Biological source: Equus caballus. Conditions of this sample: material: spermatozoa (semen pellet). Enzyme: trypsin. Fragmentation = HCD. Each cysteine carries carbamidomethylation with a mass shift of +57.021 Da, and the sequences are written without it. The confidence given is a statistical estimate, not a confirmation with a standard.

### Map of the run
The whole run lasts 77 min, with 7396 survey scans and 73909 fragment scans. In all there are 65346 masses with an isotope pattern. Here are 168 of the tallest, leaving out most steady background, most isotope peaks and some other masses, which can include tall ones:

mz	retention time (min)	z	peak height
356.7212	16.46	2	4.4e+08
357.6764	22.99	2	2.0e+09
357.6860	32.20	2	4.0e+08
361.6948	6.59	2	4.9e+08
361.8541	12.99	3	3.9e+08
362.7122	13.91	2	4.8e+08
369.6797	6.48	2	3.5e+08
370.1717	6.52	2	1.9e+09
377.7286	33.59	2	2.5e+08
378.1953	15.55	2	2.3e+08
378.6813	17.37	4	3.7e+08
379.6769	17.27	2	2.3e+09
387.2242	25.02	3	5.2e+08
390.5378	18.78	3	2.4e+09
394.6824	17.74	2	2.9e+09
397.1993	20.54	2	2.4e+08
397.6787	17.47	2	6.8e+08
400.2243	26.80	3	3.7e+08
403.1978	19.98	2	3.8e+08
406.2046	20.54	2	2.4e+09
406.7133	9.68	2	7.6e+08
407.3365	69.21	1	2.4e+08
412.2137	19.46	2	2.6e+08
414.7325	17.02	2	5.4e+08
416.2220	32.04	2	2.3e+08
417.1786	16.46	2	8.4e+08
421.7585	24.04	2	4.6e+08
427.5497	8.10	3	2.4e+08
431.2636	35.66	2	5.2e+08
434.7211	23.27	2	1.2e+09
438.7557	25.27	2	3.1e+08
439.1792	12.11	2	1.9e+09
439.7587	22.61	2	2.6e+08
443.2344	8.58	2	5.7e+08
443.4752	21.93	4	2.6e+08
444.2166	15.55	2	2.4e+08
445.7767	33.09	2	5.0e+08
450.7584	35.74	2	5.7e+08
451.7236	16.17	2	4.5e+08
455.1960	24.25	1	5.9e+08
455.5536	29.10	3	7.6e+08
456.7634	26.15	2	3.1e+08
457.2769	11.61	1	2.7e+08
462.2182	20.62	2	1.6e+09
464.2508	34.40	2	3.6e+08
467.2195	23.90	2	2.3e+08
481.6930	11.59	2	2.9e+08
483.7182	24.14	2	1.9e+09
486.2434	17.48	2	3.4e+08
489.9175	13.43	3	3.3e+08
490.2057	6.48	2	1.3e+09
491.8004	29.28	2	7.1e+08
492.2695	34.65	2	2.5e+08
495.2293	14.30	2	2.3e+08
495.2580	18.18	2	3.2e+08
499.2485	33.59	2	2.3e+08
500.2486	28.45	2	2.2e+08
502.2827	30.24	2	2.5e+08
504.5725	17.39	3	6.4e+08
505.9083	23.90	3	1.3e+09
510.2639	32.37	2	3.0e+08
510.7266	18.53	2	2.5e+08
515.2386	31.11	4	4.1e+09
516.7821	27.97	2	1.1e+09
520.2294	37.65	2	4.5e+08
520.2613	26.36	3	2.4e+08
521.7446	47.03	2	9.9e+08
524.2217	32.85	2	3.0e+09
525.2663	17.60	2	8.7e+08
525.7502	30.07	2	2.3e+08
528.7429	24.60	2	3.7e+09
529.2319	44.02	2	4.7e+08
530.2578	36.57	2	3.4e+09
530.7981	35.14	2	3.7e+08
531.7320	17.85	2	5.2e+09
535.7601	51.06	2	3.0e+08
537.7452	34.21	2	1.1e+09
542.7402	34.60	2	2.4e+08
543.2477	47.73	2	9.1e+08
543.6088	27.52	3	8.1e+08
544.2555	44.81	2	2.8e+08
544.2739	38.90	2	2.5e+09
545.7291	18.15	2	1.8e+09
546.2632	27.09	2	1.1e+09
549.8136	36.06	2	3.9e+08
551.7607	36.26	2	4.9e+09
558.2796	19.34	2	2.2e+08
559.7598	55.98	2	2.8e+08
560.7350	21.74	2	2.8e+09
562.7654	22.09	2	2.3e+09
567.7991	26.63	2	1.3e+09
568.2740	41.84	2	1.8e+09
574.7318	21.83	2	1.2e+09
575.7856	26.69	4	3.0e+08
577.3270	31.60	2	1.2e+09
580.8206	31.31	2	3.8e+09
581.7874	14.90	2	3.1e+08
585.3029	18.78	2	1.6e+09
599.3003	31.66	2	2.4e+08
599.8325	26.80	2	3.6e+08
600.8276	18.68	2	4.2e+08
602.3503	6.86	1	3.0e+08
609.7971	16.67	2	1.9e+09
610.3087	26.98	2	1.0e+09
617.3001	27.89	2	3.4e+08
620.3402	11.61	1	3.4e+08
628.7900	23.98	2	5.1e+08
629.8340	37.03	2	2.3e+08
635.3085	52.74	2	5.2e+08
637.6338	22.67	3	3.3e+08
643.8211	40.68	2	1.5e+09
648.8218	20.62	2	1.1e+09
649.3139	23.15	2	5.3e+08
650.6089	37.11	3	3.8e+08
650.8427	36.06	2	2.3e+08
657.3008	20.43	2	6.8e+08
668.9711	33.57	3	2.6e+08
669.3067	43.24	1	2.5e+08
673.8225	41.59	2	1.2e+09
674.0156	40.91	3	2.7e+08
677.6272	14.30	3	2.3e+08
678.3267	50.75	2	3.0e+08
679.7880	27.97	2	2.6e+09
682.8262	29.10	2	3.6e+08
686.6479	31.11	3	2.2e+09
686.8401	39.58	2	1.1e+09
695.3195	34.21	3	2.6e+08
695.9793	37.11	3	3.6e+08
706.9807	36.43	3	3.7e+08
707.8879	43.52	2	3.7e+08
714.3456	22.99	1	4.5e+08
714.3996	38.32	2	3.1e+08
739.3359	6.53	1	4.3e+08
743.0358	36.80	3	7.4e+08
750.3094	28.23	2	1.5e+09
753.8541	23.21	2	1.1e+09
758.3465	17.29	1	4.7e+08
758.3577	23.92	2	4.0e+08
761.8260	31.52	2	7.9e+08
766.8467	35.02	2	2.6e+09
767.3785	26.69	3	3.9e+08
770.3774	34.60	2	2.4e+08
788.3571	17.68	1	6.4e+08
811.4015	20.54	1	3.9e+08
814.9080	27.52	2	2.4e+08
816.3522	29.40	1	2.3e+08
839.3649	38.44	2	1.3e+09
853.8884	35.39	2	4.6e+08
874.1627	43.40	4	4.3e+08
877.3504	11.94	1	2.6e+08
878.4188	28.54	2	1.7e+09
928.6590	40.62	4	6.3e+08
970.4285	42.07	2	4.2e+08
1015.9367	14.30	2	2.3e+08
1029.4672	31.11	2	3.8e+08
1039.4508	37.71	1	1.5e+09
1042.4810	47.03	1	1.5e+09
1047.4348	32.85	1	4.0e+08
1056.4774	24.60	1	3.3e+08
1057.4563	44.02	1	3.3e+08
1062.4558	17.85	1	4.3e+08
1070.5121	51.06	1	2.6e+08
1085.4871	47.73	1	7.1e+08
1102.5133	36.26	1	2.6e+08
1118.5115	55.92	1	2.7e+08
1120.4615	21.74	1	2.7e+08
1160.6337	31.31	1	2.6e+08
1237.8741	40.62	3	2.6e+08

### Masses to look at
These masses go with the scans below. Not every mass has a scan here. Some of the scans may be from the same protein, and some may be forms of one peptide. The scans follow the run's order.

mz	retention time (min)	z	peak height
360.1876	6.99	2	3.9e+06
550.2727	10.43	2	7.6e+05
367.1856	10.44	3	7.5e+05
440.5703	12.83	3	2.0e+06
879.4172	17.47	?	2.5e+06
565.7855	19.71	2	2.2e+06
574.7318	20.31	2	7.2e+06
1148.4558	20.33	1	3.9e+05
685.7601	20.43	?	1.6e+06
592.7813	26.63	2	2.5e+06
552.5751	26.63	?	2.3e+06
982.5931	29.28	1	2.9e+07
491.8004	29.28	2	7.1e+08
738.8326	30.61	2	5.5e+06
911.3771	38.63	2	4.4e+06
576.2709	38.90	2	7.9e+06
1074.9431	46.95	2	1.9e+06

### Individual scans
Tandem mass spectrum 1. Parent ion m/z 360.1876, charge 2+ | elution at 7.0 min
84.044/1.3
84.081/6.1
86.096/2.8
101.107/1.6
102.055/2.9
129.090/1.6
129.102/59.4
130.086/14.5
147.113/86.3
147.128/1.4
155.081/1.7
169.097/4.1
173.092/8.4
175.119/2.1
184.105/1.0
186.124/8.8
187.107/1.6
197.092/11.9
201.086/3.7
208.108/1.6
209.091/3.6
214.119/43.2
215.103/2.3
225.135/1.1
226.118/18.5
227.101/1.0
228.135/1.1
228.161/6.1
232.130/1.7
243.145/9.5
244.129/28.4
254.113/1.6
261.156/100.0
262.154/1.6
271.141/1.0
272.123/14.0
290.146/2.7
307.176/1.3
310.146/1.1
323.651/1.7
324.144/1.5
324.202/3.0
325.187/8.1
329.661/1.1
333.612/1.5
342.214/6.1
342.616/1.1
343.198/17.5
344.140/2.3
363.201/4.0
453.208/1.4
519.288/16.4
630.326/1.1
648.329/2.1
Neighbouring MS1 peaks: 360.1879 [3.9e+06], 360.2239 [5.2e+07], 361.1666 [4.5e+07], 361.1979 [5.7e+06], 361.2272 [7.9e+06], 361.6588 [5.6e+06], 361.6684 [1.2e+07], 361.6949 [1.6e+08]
Peaks accounted for: y1 +R 175.119; y2 +S 262.154; y3 +T 363.201; y5 +GV 519.288; y6 +E 648.329; b2 +AE 201.086; y6-H2O 630.326; a2 173.092; immonium E-H2O 84.044; immonium E 102.055
Proposed sequence: AEGVTSR, 90%
Source protein: BPI fold-containing family A member 1 (A0A5F5PKG3)

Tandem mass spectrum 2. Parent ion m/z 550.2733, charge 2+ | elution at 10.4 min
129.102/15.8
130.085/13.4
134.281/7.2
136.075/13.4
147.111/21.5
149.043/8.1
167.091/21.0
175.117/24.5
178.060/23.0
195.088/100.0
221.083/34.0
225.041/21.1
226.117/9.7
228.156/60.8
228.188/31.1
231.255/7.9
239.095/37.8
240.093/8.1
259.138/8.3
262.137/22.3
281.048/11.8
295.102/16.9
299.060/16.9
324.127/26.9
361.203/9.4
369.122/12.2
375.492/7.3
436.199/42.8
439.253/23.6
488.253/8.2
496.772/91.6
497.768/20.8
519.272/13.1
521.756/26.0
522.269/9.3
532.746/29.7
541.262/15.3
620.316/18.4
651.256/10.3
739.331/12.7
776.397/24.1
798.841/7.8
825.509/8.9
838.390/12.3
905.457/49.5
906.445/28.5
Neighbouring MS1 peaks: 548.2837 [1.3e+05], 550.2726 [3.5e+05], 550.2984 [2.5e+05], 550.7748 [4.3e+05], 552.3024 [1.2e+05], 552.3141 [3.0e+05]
Peaks accounted for: y1 +K 147.111; y2 +D 262.137; y3 +V 361.203; y5 +SA 519.272; y6 +T 620.316; y8 +GV 776.397; y9 +E 905.457; y10++ +H 521.756; b2 +GH 195.088; b3 +E 324.127; b8 739.331; b9 +V 838.390; y1-H2O 129.102; y1-NH3 130.085; a2 167.091; prec-H2O++ 541.262
Proposed sequence: GHEGVTSAVDK, 99%
Source protein: CD151 molecule (CD151, F6RLK0)

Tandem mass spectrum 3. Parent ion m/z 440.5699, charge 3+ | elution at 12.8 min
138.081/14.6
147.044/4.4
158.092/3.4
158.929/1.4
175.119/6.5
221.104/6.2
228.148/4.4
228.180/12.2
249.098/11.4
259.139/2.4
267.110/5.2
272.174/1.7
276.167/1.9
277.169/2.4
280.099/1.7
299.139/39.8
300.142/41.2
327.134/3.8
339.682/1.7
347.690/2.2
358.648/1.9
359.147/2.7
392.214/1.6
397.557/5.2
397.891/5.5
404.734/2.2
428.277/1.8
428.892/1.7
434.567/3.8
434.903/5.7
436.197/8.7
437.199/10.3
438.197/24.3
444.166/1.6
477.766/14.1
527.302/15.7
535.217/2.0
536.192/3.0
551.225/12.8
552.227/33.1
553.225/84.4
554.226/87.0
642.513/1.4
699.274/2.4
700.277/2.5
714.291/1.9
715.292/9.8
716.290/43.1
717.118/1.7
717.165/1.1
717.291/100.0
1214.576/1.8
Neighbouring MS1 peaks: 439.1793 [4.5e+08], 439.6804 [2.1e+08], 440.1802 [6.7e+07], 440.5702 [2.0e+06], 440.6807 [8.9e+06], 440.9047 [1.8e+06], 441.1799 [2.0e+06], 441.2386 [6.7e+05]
Peaks accounted for: y1 +R 175.119; y2 +P 272.174; y3 +R 428.277; y5++ +HE 347.690; y7++ +FI 477.766; y8++ +V 527.302; y9+++ +H 397.557; b2 +EH 267.110; y1-NH3 158.092; b2-H2O 249.098; prec-H2O+++ 434.567; prec-NH3+++ 434.903; y9+++ isotope 397.891
Proposed sequence: EHVFIHERPR, 90%
Source protein: Inactive ribonuclease-like protein 10 (RNASE12, A0A9L0RC94)

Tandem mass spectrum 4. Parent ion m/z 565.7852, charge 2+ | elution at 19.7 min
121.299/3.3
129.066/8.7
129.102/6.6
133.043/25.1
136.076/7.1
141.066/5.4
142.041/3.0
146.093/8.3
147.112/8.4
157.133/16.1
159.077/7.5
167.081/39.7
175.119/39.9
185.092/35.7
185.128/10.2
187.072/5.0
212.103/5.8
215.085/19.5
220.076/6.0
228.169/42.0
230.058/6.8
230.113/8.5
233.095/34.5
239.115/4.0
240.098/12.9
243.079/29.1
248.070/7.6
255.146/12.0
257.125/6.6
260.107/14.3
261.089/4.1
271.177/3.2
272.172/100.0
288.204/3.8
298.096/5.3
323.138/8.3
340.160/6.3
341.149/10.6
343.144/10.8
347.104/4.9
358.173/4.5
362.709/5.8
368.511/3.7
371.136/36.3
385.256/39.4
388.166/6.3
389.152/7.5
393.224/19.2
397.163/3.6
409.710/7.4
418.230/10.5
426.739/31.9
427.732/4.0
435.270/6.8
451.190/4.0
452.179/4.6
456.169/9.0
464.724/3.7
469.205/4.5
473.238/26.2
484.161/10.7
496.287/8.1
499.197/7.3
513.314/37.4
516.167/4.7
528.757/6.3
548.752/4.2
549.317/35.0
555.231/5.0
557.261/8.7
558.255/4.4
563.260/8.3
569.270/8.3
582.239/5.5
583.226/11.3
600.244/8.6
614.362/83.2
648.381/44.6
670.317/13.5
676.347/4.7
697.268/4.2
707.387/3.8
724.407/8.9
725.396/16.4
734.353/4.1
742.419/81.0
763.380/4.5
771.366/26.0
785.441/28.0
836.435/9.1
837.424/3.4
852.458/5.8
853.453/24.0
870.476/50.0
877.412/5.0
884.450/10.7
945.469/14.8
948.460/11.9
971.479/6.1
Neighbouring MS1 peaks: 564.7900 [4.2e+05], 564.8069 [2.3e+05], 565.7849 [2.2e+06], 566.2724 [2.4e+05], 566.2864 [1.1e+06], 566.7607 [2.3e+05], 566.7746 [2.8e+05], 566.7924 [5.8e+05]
Peaks accounted for: y1 +R 175.119; y2 +P 272.172; y3 +L 385.256; y4 +Q 513.314; y5 +T 614.362; y6 +Q 742.419; y7 +Q 870.476; b2 +EM 261.089; b3 +Q 389.152; y2-NH3 255.146; y4-NH3 496.287; y6-H2O 724.407; y6-NH3 725.396; y6-H2O++ 362.709; y7-NH3 853.453; y7-H2O++ 426.739; b2-H2O 243.079; b3-H2O 371.136; b4-H2O 499.197; b5-H2O 600.244; a2 233.095; internal QT-H2O 212.103; internal QT 230.113; internal QQ 257.125; internal MQ 260.107; internal QQT-H2O 340.160; internal QQT 358.173; internal MQQ 388.166
Proposed sequence: EMQQTQLPR, 99%
Source protein: WAP four-disulfide core domain 10A (WFDC10A, F6UQE4)
Probably mixed in: GECHVNFIR (2+), giving b2 187.072; y2 288.204; b3 347.104; y3 435.270; b4 484.161; y4 549.317; b5 583.226; y5 648.381; b6 697.268; y6 785.441; y7 945.469

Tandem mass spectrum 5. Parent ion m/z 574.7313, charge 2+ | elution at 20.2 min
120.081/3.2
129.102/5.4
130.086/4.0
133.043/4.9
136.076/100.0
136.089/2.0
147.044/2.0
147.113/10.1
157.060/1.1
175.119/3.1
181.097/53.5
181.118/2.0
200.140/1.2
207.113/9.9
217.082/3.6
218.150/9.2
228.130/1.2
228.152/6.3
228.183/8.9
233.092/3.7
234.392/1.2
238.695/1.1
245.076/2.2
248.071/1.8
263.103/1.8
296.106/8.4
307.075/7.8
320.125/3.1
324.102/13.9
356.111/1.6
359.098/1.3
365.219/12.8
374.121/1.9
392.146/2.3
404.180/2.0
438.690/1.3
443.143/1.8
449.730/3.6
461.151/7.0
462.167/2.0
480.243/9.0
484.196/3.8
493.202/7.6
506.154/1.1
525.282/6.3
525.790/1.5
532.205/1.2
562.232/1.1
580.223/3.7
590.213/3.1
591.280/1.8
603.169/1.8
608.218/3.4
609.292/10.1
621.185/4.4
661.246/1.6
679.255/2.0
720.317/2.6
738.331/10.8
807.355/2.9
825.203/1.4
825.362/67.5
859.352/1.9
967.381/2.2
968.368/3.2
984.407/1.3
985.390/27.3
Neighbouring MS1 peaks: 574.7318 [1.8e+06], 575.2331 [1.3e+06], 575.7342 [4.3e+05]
Peaks accounted for: y1 +K 147.113; y2 +A 218.150; y3 +F 365.219; y4 +D 480.243; y5 +E 609.292; y6 +E 738.331; y7 +S 825.362; y8 +C 985.390; y8++ 493.202; b2 +YC 324.102; y1-H2O 129.102; y1-NH3 130.086; y2-H2O 200.140; y5-H2O 591.280; y6-H2O 720.317; y7-H2O 807.355; y7-H2O++ 404.180; y8-H2O 967.381; y8-NH3 968.368; y8-H2O++ 484.196; a2 296.106; internal SE 217.082; internal ED 245.076; internal CS 248.071; internal DF 263.103; internal EED-H2O 356.111; internal EED 374.121; internal EDF 392.146; internal SEED 461.151; internal CSEE 506.154; immonium F 120.081; immonium C(cam) 133.043; immonium Y 136.076
Proposed sequence: YCSEEDFAK, 99%
Source protein: Binder of sperm protein homolog 1 (BSPH1, F7BI87)

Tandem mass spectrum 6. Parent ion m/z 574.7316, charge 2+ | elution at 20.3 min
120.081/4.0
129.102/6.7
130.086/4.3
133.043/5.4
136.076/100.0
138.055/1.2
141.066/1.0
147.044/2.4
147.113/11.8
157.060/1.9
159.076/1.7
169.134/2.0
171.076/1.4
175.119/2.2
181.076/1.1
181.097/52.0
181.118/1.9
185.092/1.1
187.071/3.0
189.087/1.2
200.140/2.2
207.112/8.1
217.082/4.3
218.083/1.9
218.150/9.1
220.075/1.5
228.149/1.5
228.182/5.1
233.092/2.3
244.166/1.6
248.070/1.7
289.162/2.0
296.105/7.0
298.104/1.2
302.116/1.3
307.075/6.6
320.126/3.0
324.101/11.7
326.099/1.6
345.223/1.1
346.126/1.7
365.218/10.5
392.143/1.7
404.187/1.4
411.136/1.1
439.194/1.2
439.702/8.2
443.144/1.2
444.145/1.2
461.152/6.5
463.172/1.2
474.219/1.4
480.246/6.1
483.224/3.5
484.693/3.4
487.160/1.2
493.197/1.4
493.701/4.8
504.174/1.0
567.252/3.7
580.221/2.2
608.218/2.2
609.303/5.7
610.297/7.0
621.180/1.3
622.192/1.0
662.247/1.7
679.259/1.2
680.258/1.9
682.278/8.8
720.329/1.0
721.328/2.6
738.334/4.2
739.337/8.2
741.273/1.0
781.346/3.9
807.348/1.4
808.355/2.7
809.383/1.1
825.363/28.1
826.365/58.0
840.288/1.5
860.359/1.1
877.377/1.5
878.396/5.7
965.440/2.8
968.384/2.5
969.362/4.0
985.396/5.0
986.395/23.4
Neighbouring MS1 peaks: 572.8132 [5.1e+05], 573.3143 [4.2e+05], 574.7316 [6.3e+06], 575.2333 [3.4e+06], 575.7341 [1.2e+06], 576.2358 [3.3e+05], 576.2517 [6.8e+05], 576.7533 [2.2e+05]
Same precursor as scan 5 and at about the same time. The peaks in common include that scan's y1, y2, y3, y4, y6, y7, y8 and y8++.
Peaks accounted for: y1 +K 147.113; y2 +A 218.150; y3 +F 365.218; y4 +D 480.246; y6 +EE 738.334; y7 +S 825.363; y8 +C 985.396; y8++ 493.197; b2 +YC 324.101; b3 +S 411.136; y1-H2O 129.102; y1-NH3 130.086; y2-H2O 200.140; y6-H2O 720.329; y7-H2O 807.348; y8-NH3++ 484.693; a2 296.105; internal SEE 346.126; internal EDF 392.143; internal SEED 461.152; immonium F 120.081; immonium C(cam) 133.043; immonium Y 136.076
Proposed sequence: YCSEEDFAK, 99%
Source protein: Binder of sperm protein homolog 1 (BSPH1, F7BI87)

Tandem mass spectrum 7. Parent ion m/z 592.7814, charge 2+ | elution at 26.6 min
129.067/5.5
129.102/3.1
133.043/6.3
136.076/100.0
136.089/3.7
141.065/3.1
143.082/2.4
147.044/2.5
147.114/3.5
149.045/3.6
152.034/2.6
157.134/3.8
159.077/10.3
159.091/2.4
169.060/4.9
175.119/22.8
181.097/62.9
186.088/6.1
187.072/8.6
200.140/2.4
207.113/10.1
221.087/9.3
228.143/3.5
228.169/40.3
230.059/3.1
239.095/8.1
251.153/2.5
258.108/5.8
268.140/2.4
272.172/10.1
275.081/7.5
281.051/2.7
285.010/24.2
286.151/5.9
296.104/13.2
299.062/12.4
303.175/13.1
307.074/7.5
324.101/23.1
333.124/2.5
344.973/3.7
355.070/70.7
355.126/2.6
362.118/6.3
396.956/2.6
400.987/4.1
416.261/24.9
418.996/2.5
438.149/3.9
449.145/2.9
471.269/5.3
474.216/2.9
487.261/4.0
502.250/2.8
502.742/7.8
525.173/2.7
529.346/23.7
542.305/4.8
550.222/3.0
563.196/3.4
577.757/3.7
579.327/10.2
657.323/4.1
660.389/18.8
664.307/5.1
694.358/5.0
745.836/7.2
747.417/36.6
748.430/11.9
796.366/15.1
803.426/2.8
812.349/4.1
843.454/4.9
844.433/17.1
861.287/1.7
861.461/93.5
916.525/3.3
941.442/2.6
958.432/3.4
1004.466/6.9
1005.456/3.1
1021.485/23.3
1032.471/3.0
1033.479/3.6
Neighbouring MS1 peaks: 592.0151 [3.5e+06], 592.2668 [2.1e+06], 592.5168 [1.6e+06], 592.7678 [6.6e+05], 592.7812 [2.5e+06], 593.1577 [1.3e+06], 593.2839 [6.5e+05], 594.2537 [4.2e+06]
Peaks accounted for: y1 +R 175.119; y2 +Q 303.175; y3 +L 416.261; y4 +I 529.346; y5 +M 660.389; y6 +S 747.417; y7 +N 861.461; y8 +C 1021.485; b2 +YC 324.101; b4 +NS 525.173; y2-NH3 286.151; y7-H2O 843.454; y7-NH3 844.433; y8-NH3 1004.466; a2 296.104; internal CN 275.081; internal NSM 333.124; immonium C(cam) 133.043; immonium Y 136.076
Proposed sequence: YCNSMILQR, 99%
Source protein: Inactive ribonuclease-like protein 10 (RNASE12, A0A9L0RC94)

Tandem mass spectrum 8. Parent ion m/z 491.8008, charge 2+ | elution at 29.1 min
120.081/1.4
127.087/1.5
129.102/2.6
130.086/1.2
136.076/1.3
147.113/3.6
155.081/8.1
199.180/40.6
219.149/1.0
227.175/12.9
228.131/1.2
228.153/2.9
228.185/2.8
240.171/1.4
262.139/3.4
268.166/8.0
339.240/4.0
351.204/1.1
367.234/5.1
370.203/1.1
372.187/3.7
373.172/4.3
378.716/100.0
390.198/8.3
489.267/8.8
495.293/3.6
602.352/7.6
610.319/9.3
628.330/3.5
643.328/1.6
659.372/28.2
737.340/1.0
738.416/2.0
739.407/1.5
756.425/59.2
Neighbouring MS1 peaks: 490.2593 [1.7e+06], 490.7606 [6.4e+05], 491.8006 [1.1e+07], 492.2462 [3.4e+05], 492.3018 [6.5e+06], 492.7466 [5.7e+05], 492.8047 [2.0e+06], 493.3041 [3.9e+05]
Peaks accounted for: y1 +K 147.113; y2 +D 262.139; y3 +Q 390.198; y4 +V 489.267; y5 +L 602.352; y6 +G 659.372; y7 +P 756.425; y7++ 378.716; b2 +IL 227.175; y1-H2O 129.102; y1-NH3 130.086; y3-H2O 372.187; y3-NH3 373.172; y7-H2O 738.416; y7-NH3++ 370.203; a2 199.180; internal PG-CO 127.087; internal PG 155.081; internal LPG 268.166; internal PGLV 367.234; internal PGLVQ 495.293; internal PGLVQD 610.319
Proposed sequence: ILPGLVQDK, 99%
Source protein: BPI fold-containing family A member 1 (A0A5F5PKG3)

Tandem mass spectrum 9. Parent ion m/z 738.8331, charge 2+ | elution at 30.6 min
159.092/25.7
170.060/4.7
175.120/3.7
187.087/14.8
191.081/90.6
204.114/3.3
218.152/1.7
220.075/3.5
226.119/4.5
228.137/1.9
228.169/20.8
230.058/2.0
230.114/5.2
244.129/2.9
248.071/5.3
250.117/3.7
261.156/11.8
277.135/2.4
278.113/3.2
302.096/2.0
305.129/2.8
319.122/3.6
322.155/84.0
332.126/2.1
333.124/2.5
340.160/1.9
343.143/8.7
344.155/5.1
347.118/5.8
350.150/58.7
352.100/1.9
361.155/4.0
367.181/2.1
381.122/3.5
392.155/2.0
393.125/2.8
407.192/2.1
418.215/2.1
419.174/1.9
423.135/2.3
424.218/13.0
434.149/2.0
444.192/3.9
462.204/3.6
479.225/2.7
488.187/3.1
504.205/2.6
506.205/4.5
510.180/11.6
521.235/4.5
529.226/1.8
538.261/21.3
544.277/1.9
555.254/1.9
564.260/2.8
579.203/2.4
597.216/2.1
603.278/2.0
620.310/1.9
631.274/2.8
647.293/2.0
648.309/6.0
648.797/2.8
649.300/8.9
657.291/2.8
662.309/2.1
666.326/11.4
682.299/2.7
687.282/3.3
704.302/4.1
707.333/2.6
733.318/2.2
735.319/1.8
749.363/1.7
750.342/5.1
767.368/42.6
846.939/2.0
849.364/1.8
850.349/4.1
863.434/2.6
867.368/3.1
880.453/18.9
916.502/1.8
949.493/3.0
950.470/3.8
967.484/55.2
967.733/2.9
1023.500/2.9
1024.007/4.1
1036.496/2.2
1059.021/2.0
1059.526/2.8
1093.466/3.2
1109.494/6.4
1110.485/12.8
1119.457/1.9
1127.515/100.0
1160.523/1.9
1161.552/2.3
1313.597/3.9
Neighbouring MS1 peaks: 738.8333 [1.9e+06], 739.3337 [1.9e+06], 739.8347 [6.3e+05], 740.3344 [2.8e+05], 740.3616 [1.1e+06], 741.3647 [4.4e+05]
Peaks accounted for: y2 +NK 261.156; y3 +Y 424.218; y4 +N 538.261; y5 +Q 666.326; y6 +T 767.368; y7 +L 880.453; y8 +S 967.484; y9 +C 1127.515; y9++ 564.260; y10 +W 1313.597; b2 +YW 350.150; b3 +C 510.180; b4 +S 597.216; y2-NH3 244.129; y3-NH3 407.192; y4-NH3 521.235; y5-NH3 649.300; y6-H2O 749.363; y6-NH3 750.342; y7-NH3 863.434; y9-H2O 1109.494; y9-NH3 1110.485; y9-H2O++ 555.254; b4-H2O 579.203; a2 322.155; internal CS-CO 220.075; internal CS-H2O 230.058; internal TQ 230.114; internal CS 248.071; internal NY-CO 250.117; internal NY 278.113; internal WC-CO 319.122; internal CSL-H2O 343.143; internal TQN 344.155; internal WC 347.118; internal CSL 361.155; internal NYN 392.155; internal WCS 434.149; internal CSLT 462.204; immonium W 159.092
Proposed sequence: YWCSLTQNYNK, 99%
Source protein: Binder of sperm protein homolog 1 (BSPH1, F7BI87)

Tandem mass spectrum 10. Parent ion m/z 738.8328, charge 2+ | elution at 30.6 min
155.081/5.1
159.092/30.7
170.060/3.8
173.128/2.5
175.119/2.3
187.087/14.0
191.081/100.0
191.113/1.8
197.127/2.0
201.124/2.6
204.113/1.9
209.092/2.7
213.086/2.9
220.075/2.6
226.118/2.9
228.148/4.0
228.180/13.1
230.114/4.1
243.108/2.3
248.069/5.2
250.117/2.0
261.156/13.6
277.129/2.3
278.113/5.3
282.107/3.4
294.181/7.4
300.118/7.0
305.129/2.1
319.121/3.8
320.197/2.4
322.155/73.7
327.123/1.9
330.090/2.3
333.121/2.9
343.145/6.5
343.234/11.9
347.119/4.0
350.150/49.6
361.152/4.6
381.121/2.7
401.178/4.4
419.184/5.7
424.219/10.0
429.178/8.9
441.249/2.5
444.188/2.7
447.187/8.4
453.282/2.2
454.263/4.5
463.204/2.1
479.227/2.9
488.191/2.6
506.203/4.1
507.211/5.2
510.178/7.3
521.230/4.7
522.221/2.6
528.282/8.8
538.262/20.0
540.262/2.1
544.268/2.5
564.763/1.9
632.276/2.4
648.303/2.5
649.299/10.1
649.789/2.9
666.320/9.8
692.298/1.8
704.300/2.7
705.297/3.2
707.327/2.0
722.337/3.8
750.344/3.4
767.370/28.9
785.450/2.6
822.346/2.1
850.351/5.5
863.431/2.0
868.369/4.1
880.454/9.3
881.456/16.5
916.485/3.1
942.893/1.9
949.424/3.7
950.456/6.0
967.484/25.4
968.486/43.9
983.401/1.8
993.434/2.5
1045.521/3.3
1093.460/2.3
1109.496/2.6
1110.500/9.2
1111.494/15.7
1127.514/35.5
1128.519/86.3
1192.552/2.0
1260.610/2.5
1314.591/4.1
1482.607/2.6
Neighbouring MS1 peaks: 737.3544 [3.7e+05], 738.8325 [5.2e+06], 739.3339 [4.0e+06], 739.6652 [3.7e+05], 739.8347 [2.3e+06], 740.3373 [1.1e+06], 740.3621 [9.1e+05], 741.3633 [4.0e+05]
The same precursor as scan 9 and at about the same time. Recurring here: that scan's y2, y3, y4, y5, y6, y7, y8 and y9.
Peaks accounted for: y2 +NK 261.156; y3 +Y 424.219; y4 +N 538.262; y5 +Q 666.320; y6 +T 767.370; y7 +L 880.454; y8 +S 967.484; y9 +C 1127.514; b2 +YW 350.150; b3 +C 510.178; y4-NH3 521.230; y5-NH3 649.299; y6-NH3 750.344; y7-NH3 863.431; y8-NH3 950.456; y9-H2O 1109.496; a2 322.155; internal CSL-H2O 343.145; internal CSL 361.152; immonium W 159.092
Proposed sequence: YWCSLTQNYNK, 99%
Source protein: Binder of sperm protein homolog 1 (BSPH1, F7BI87)

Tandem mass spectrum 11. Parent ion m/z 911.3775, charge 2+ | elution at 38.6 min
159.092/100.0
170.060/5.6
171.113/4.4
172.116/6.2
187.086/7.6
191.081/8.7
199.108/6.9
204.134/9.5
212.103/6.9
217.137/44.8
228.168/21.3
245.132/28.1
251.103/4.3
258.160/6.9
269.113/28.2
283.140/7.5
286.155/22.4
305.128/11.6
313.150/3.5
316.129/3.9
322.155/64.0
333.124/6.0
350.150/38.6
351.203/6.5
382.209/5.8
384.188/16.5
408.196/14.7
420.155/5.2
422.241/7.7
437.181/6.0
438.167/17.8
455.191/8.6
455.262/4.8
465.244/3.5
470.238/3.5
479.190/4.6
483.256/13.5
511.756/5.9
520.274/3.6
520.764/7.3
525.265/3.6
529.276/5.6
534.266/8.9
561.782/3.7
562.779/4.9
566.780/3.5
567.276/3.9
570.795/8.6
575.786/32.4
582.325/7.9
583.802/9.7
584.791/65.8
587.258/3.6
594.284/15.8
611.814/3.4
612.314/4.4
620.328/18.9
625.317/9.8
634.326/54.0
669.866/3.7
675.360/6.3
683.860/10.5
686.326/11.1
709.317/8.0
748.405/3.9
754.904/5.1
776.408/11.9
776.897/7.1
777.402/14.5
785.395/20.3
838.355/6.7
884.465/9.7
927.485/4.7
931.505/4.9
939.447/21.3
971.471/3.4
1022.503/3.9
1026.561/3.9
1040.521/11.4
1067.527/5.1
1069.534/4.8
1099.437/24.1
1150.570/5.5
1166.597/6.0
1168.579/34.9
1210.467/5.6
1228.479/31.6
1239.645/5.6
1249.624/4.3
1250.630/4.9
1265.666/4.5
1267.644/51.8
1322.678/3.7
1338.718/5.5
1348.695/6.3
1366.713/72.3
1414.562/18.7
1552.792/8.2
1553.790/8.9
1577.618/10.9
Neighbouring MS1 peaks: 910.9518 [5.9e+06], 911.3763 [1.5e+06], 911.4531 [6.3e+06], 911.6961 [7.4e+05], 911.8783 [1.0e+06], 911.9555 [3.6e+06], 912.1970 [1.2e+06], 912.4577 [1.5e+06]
Peaks accounted for: y2 +GK 204.134; y3 +F 351.203; y4 +A 422.241; y7 +DGD 709.317; y8 +E 838.355; y10 +CT 1099.437; y12 +WE 1414.562; y13 +Y 1577.618; b2 +MI 245.132; b3 +Y 408.196; b9 1228.479; b9-H2O 1210.467; a2 217.137; internal YWE 479.190; immonium W 159.092
Proposed sequence: MIYWECTEDGDAFGK, 99%
Source protein: Binder of sperm protein homolog 1 (BSPH1, F7BI87)

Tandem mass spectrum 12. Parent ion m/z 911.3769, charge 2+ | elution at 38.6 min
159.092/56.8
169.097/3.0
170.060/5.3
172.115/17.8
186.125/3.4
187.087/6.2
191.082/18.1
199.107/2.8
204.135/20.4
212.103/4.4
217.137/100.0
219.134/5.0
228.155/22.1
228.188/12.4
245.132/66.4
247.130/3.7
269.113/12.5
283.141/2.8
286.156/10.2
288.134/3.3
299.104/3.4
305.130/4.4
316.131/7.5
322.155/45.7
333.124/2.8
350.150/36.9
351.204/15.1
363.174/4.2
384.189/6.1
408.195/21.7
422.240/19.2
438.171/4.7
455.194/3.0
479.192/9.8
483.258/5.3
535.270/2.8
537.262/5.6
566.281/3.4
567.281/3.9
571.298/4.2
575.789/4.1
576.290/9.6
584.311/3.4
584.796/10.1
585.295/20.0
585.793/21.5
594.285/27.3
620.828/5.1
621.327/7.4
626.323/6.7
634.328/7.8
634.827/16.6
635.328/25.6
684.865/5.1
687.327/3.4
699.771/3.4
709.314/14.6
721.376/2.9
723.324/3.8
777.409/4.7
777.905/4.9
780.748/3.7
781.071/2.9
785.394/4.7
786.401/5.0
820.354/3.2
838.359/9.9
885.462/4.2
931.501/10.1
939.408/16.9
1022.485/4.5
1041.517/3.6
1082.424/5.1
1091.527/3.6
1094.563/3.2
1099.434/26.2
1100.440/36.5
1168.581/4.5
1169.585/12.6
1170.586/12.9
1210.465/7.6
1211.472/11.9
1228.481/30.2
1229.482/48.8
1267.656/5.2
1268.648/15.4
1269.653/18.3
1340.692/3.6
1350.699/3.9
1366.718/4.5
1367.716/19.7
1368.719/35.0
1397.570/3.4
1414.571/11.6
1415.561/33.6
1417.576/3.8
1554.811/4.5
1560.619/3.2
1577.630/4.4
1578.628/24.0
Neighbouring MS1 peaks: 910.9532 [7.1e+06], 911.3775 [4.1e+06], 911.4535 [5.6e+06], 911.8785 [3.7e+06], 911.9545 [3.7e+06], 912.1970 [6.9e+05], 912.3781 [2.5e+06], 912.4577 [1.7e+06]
The same precursor as scan 11 and at about the same time. Shared peaks include scan 11's y2, y3, y4, y7, y8, y10, y12 and y13.
Peaks accounted for: y2 +GK 204.135; y3 +F 351.204; y4 +A 422.240; y5 +D 537.262; y7 +DG 709.314; y8 +E 838.359; y9 +T 939.408; y10 +C 1099.434; y12 +WE 1414.571; y13 +Y 1577.630; b2 +MI 245.132; b3 +Y 408.195; b4 +W 594.285; b5 +E 723.324; b9 1228.481; y2-H2O 186.125; y8-H2O 820.354; y10-NH3 1082.424; y11-NH3 1211.472; y13-NH3 1560.619; b9-H2O 1210.465; a2 217.137; a4 566.281; internal YWE 479.192; immonium W 159.092
Proposed sequence: MIYWECTEDGDAFGK, 99%
Source protein: Binder of sperm protein homolog 1 (BSPH1, F7BI87)

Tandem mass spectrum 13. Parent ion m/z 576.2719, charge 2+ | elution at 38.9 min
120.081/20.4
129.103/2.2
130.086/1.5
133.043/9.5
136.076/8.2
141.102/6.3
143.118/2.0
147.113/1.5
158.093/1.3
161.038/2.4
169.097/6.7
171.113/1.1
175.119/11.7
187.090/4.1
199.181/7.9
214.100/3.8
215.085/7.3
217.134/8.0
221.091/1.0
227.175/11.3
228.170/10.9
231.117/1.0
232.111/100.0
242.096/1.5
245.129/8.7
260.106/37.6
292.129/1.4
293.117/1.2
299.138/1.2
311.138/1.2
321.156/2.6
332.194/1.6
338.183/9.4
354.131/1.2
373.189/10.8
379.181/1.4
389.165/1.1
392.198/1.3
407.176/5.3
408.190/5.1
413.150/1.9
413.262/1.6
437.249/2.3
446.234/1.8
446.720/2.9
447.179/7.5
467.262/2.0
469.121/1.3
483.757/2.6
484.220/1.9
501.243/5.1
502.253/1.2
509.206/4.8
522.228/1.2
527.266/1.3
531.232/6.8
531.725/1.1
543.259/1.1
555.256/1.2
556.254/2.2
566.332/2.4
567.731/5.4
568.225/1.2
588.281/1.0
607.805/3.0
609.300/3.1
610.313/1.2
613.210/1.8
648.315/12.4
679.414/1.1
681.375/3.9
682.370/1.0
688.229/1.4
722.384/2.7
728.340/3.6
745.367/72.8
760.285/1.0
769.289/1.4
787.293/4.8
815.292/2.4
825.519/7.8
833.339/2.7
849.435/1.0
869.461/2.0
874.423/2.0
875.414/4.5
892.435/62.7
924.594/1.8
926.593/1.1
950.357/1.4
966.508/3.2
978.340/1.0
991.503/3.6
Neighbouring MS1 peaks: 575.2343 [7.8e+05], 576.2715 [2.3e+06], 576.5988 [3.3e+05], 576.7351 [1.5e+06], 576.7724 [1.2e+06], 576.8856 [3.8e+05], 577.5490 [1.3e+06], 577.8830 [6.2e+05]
Peaks accounted for: y1 +R 175.119; y2 +Y 338.183; y3 +Y 501.243; y4 +F 648.315; y5 +P 745.367; y5++ 373.189; y6 +F 892.435; y6++ 446.720; y7 +V 991.503; b2 +CV 260.106; b3 +F 407.176; y1-NH3 158.093; y2-NH3 321.156; y3-NH3 484.220; y5-NH3 728.340; y6-NH3 875.414; b2-H2O 242.096; b3-H2O 389.165; a1 133.043; a2 232.111; a3 379.181; internal FP-CO 217.134; internal FP 245.129; internal FY 311.138; internal FPF 392.198; internal PFY 408.190; internal FPFY 555.256; immonium F 120.081; immonium Y 136.076
Proposed sequence: CVFPFYYR, 99%
Source protein: Binder of sperm protein homolog 1 (BSPH1, F7BI87)

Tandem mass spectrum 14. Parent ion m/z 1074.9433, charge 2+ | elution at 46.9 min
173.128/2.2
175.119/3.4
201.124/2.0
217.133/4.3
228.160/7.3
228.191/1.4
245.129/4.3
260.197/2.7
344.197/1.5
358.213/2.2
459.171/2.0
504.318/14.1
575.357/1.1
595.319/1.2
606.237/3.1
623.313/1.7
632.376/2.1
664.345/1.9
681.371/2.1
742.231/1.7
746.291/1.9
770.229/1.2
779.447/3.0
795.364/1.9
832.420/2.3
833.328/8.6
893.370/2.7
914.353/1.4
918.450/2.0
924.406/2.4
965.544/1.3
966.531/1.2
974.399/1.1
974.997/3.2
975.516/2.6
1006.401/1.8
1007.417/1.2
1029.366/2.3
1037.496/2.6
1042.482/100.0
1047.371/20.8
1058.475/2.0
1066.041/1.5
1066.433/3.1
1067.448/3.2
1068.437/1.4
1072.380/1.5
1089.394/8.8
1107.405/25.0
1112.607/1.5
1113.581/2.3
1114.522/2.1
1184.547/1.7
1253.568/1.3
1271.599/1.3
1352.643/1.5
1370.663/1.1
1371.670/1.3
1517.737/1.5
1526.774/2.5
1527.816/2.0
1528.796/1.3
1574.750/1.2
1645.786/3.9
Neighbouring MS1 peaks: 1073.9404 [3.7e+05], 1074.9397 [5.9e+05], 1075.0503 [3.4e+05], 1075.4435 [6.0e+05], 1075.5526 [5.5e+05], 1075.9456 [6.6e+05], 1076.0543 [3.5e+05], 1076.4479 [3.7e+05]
Peaks accounted for: no ion series assigned
Proposed sequence: no confident match

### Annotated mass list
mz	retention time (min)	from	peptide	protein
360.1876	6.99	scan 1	AEGVTSR	BPI fold-containing family A member 1 (A0A5F5PKG3)
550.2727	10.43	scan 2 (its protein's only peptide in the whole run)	GHEGVTSAVDK	CD151 (rests on one peptide)
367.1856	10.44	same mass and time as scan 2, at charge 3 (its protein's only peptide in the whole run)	GHEGVTSAVDK	CD151 (rests on one peptide)
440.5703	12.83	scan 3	EHVFIHERPR	RNASE12
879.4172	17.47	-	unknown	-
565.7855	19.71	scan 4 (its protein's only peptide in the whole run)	EMQQTQLPR	WFDC10A (rests on one peptide)
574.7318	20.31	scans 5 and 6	YCSEEDFAK	BSPH1
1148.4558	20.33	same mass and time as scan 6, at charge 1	YCSEEDFAK	BSPH1
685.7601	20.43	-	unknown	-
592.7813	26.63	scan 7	YCNSMILQR	RNASE12
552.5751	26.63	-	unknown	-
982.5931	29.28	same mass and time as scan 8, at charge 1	ILPGLVQDK	BPI fold-containing family A member 1 (A0A5F5PKG3)
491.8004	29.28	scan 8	ILPGLVQDK	BPI fold-containing family A member 1 (A0A5F5PKG3)
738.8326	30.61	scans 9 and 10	YWCSLTQNYNK	BSPH1
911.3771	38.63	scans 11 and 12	MIYWECTEDGDAFGK	BSPH1
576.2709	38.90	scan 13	CVFPFYYR	BSPH1
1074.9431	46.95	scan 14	unknown	-

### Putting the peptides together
- Scans 1 and 8: 2 peptides of BPI fold-containing family A member 1 (A0A5F5PKG3). These scans cover residues 79-85 and 207-215 of its 248 residues.
- Scans 3 and 7: 2 peptides of Inactive ribonuclease-like protein 10 (RNASE12, A0A9L0RC94). These scans cover residues 103-111 and 123-132 of its 205 residues.
- Scans 5, 6, 9, 10, 11, 12 and 13: 4 peptides of Binder of sperm protein homolog 1 (BSPH1, F7BI87). These scans cover residues 38-45, 74-82 and 92-117 of its 125 residues.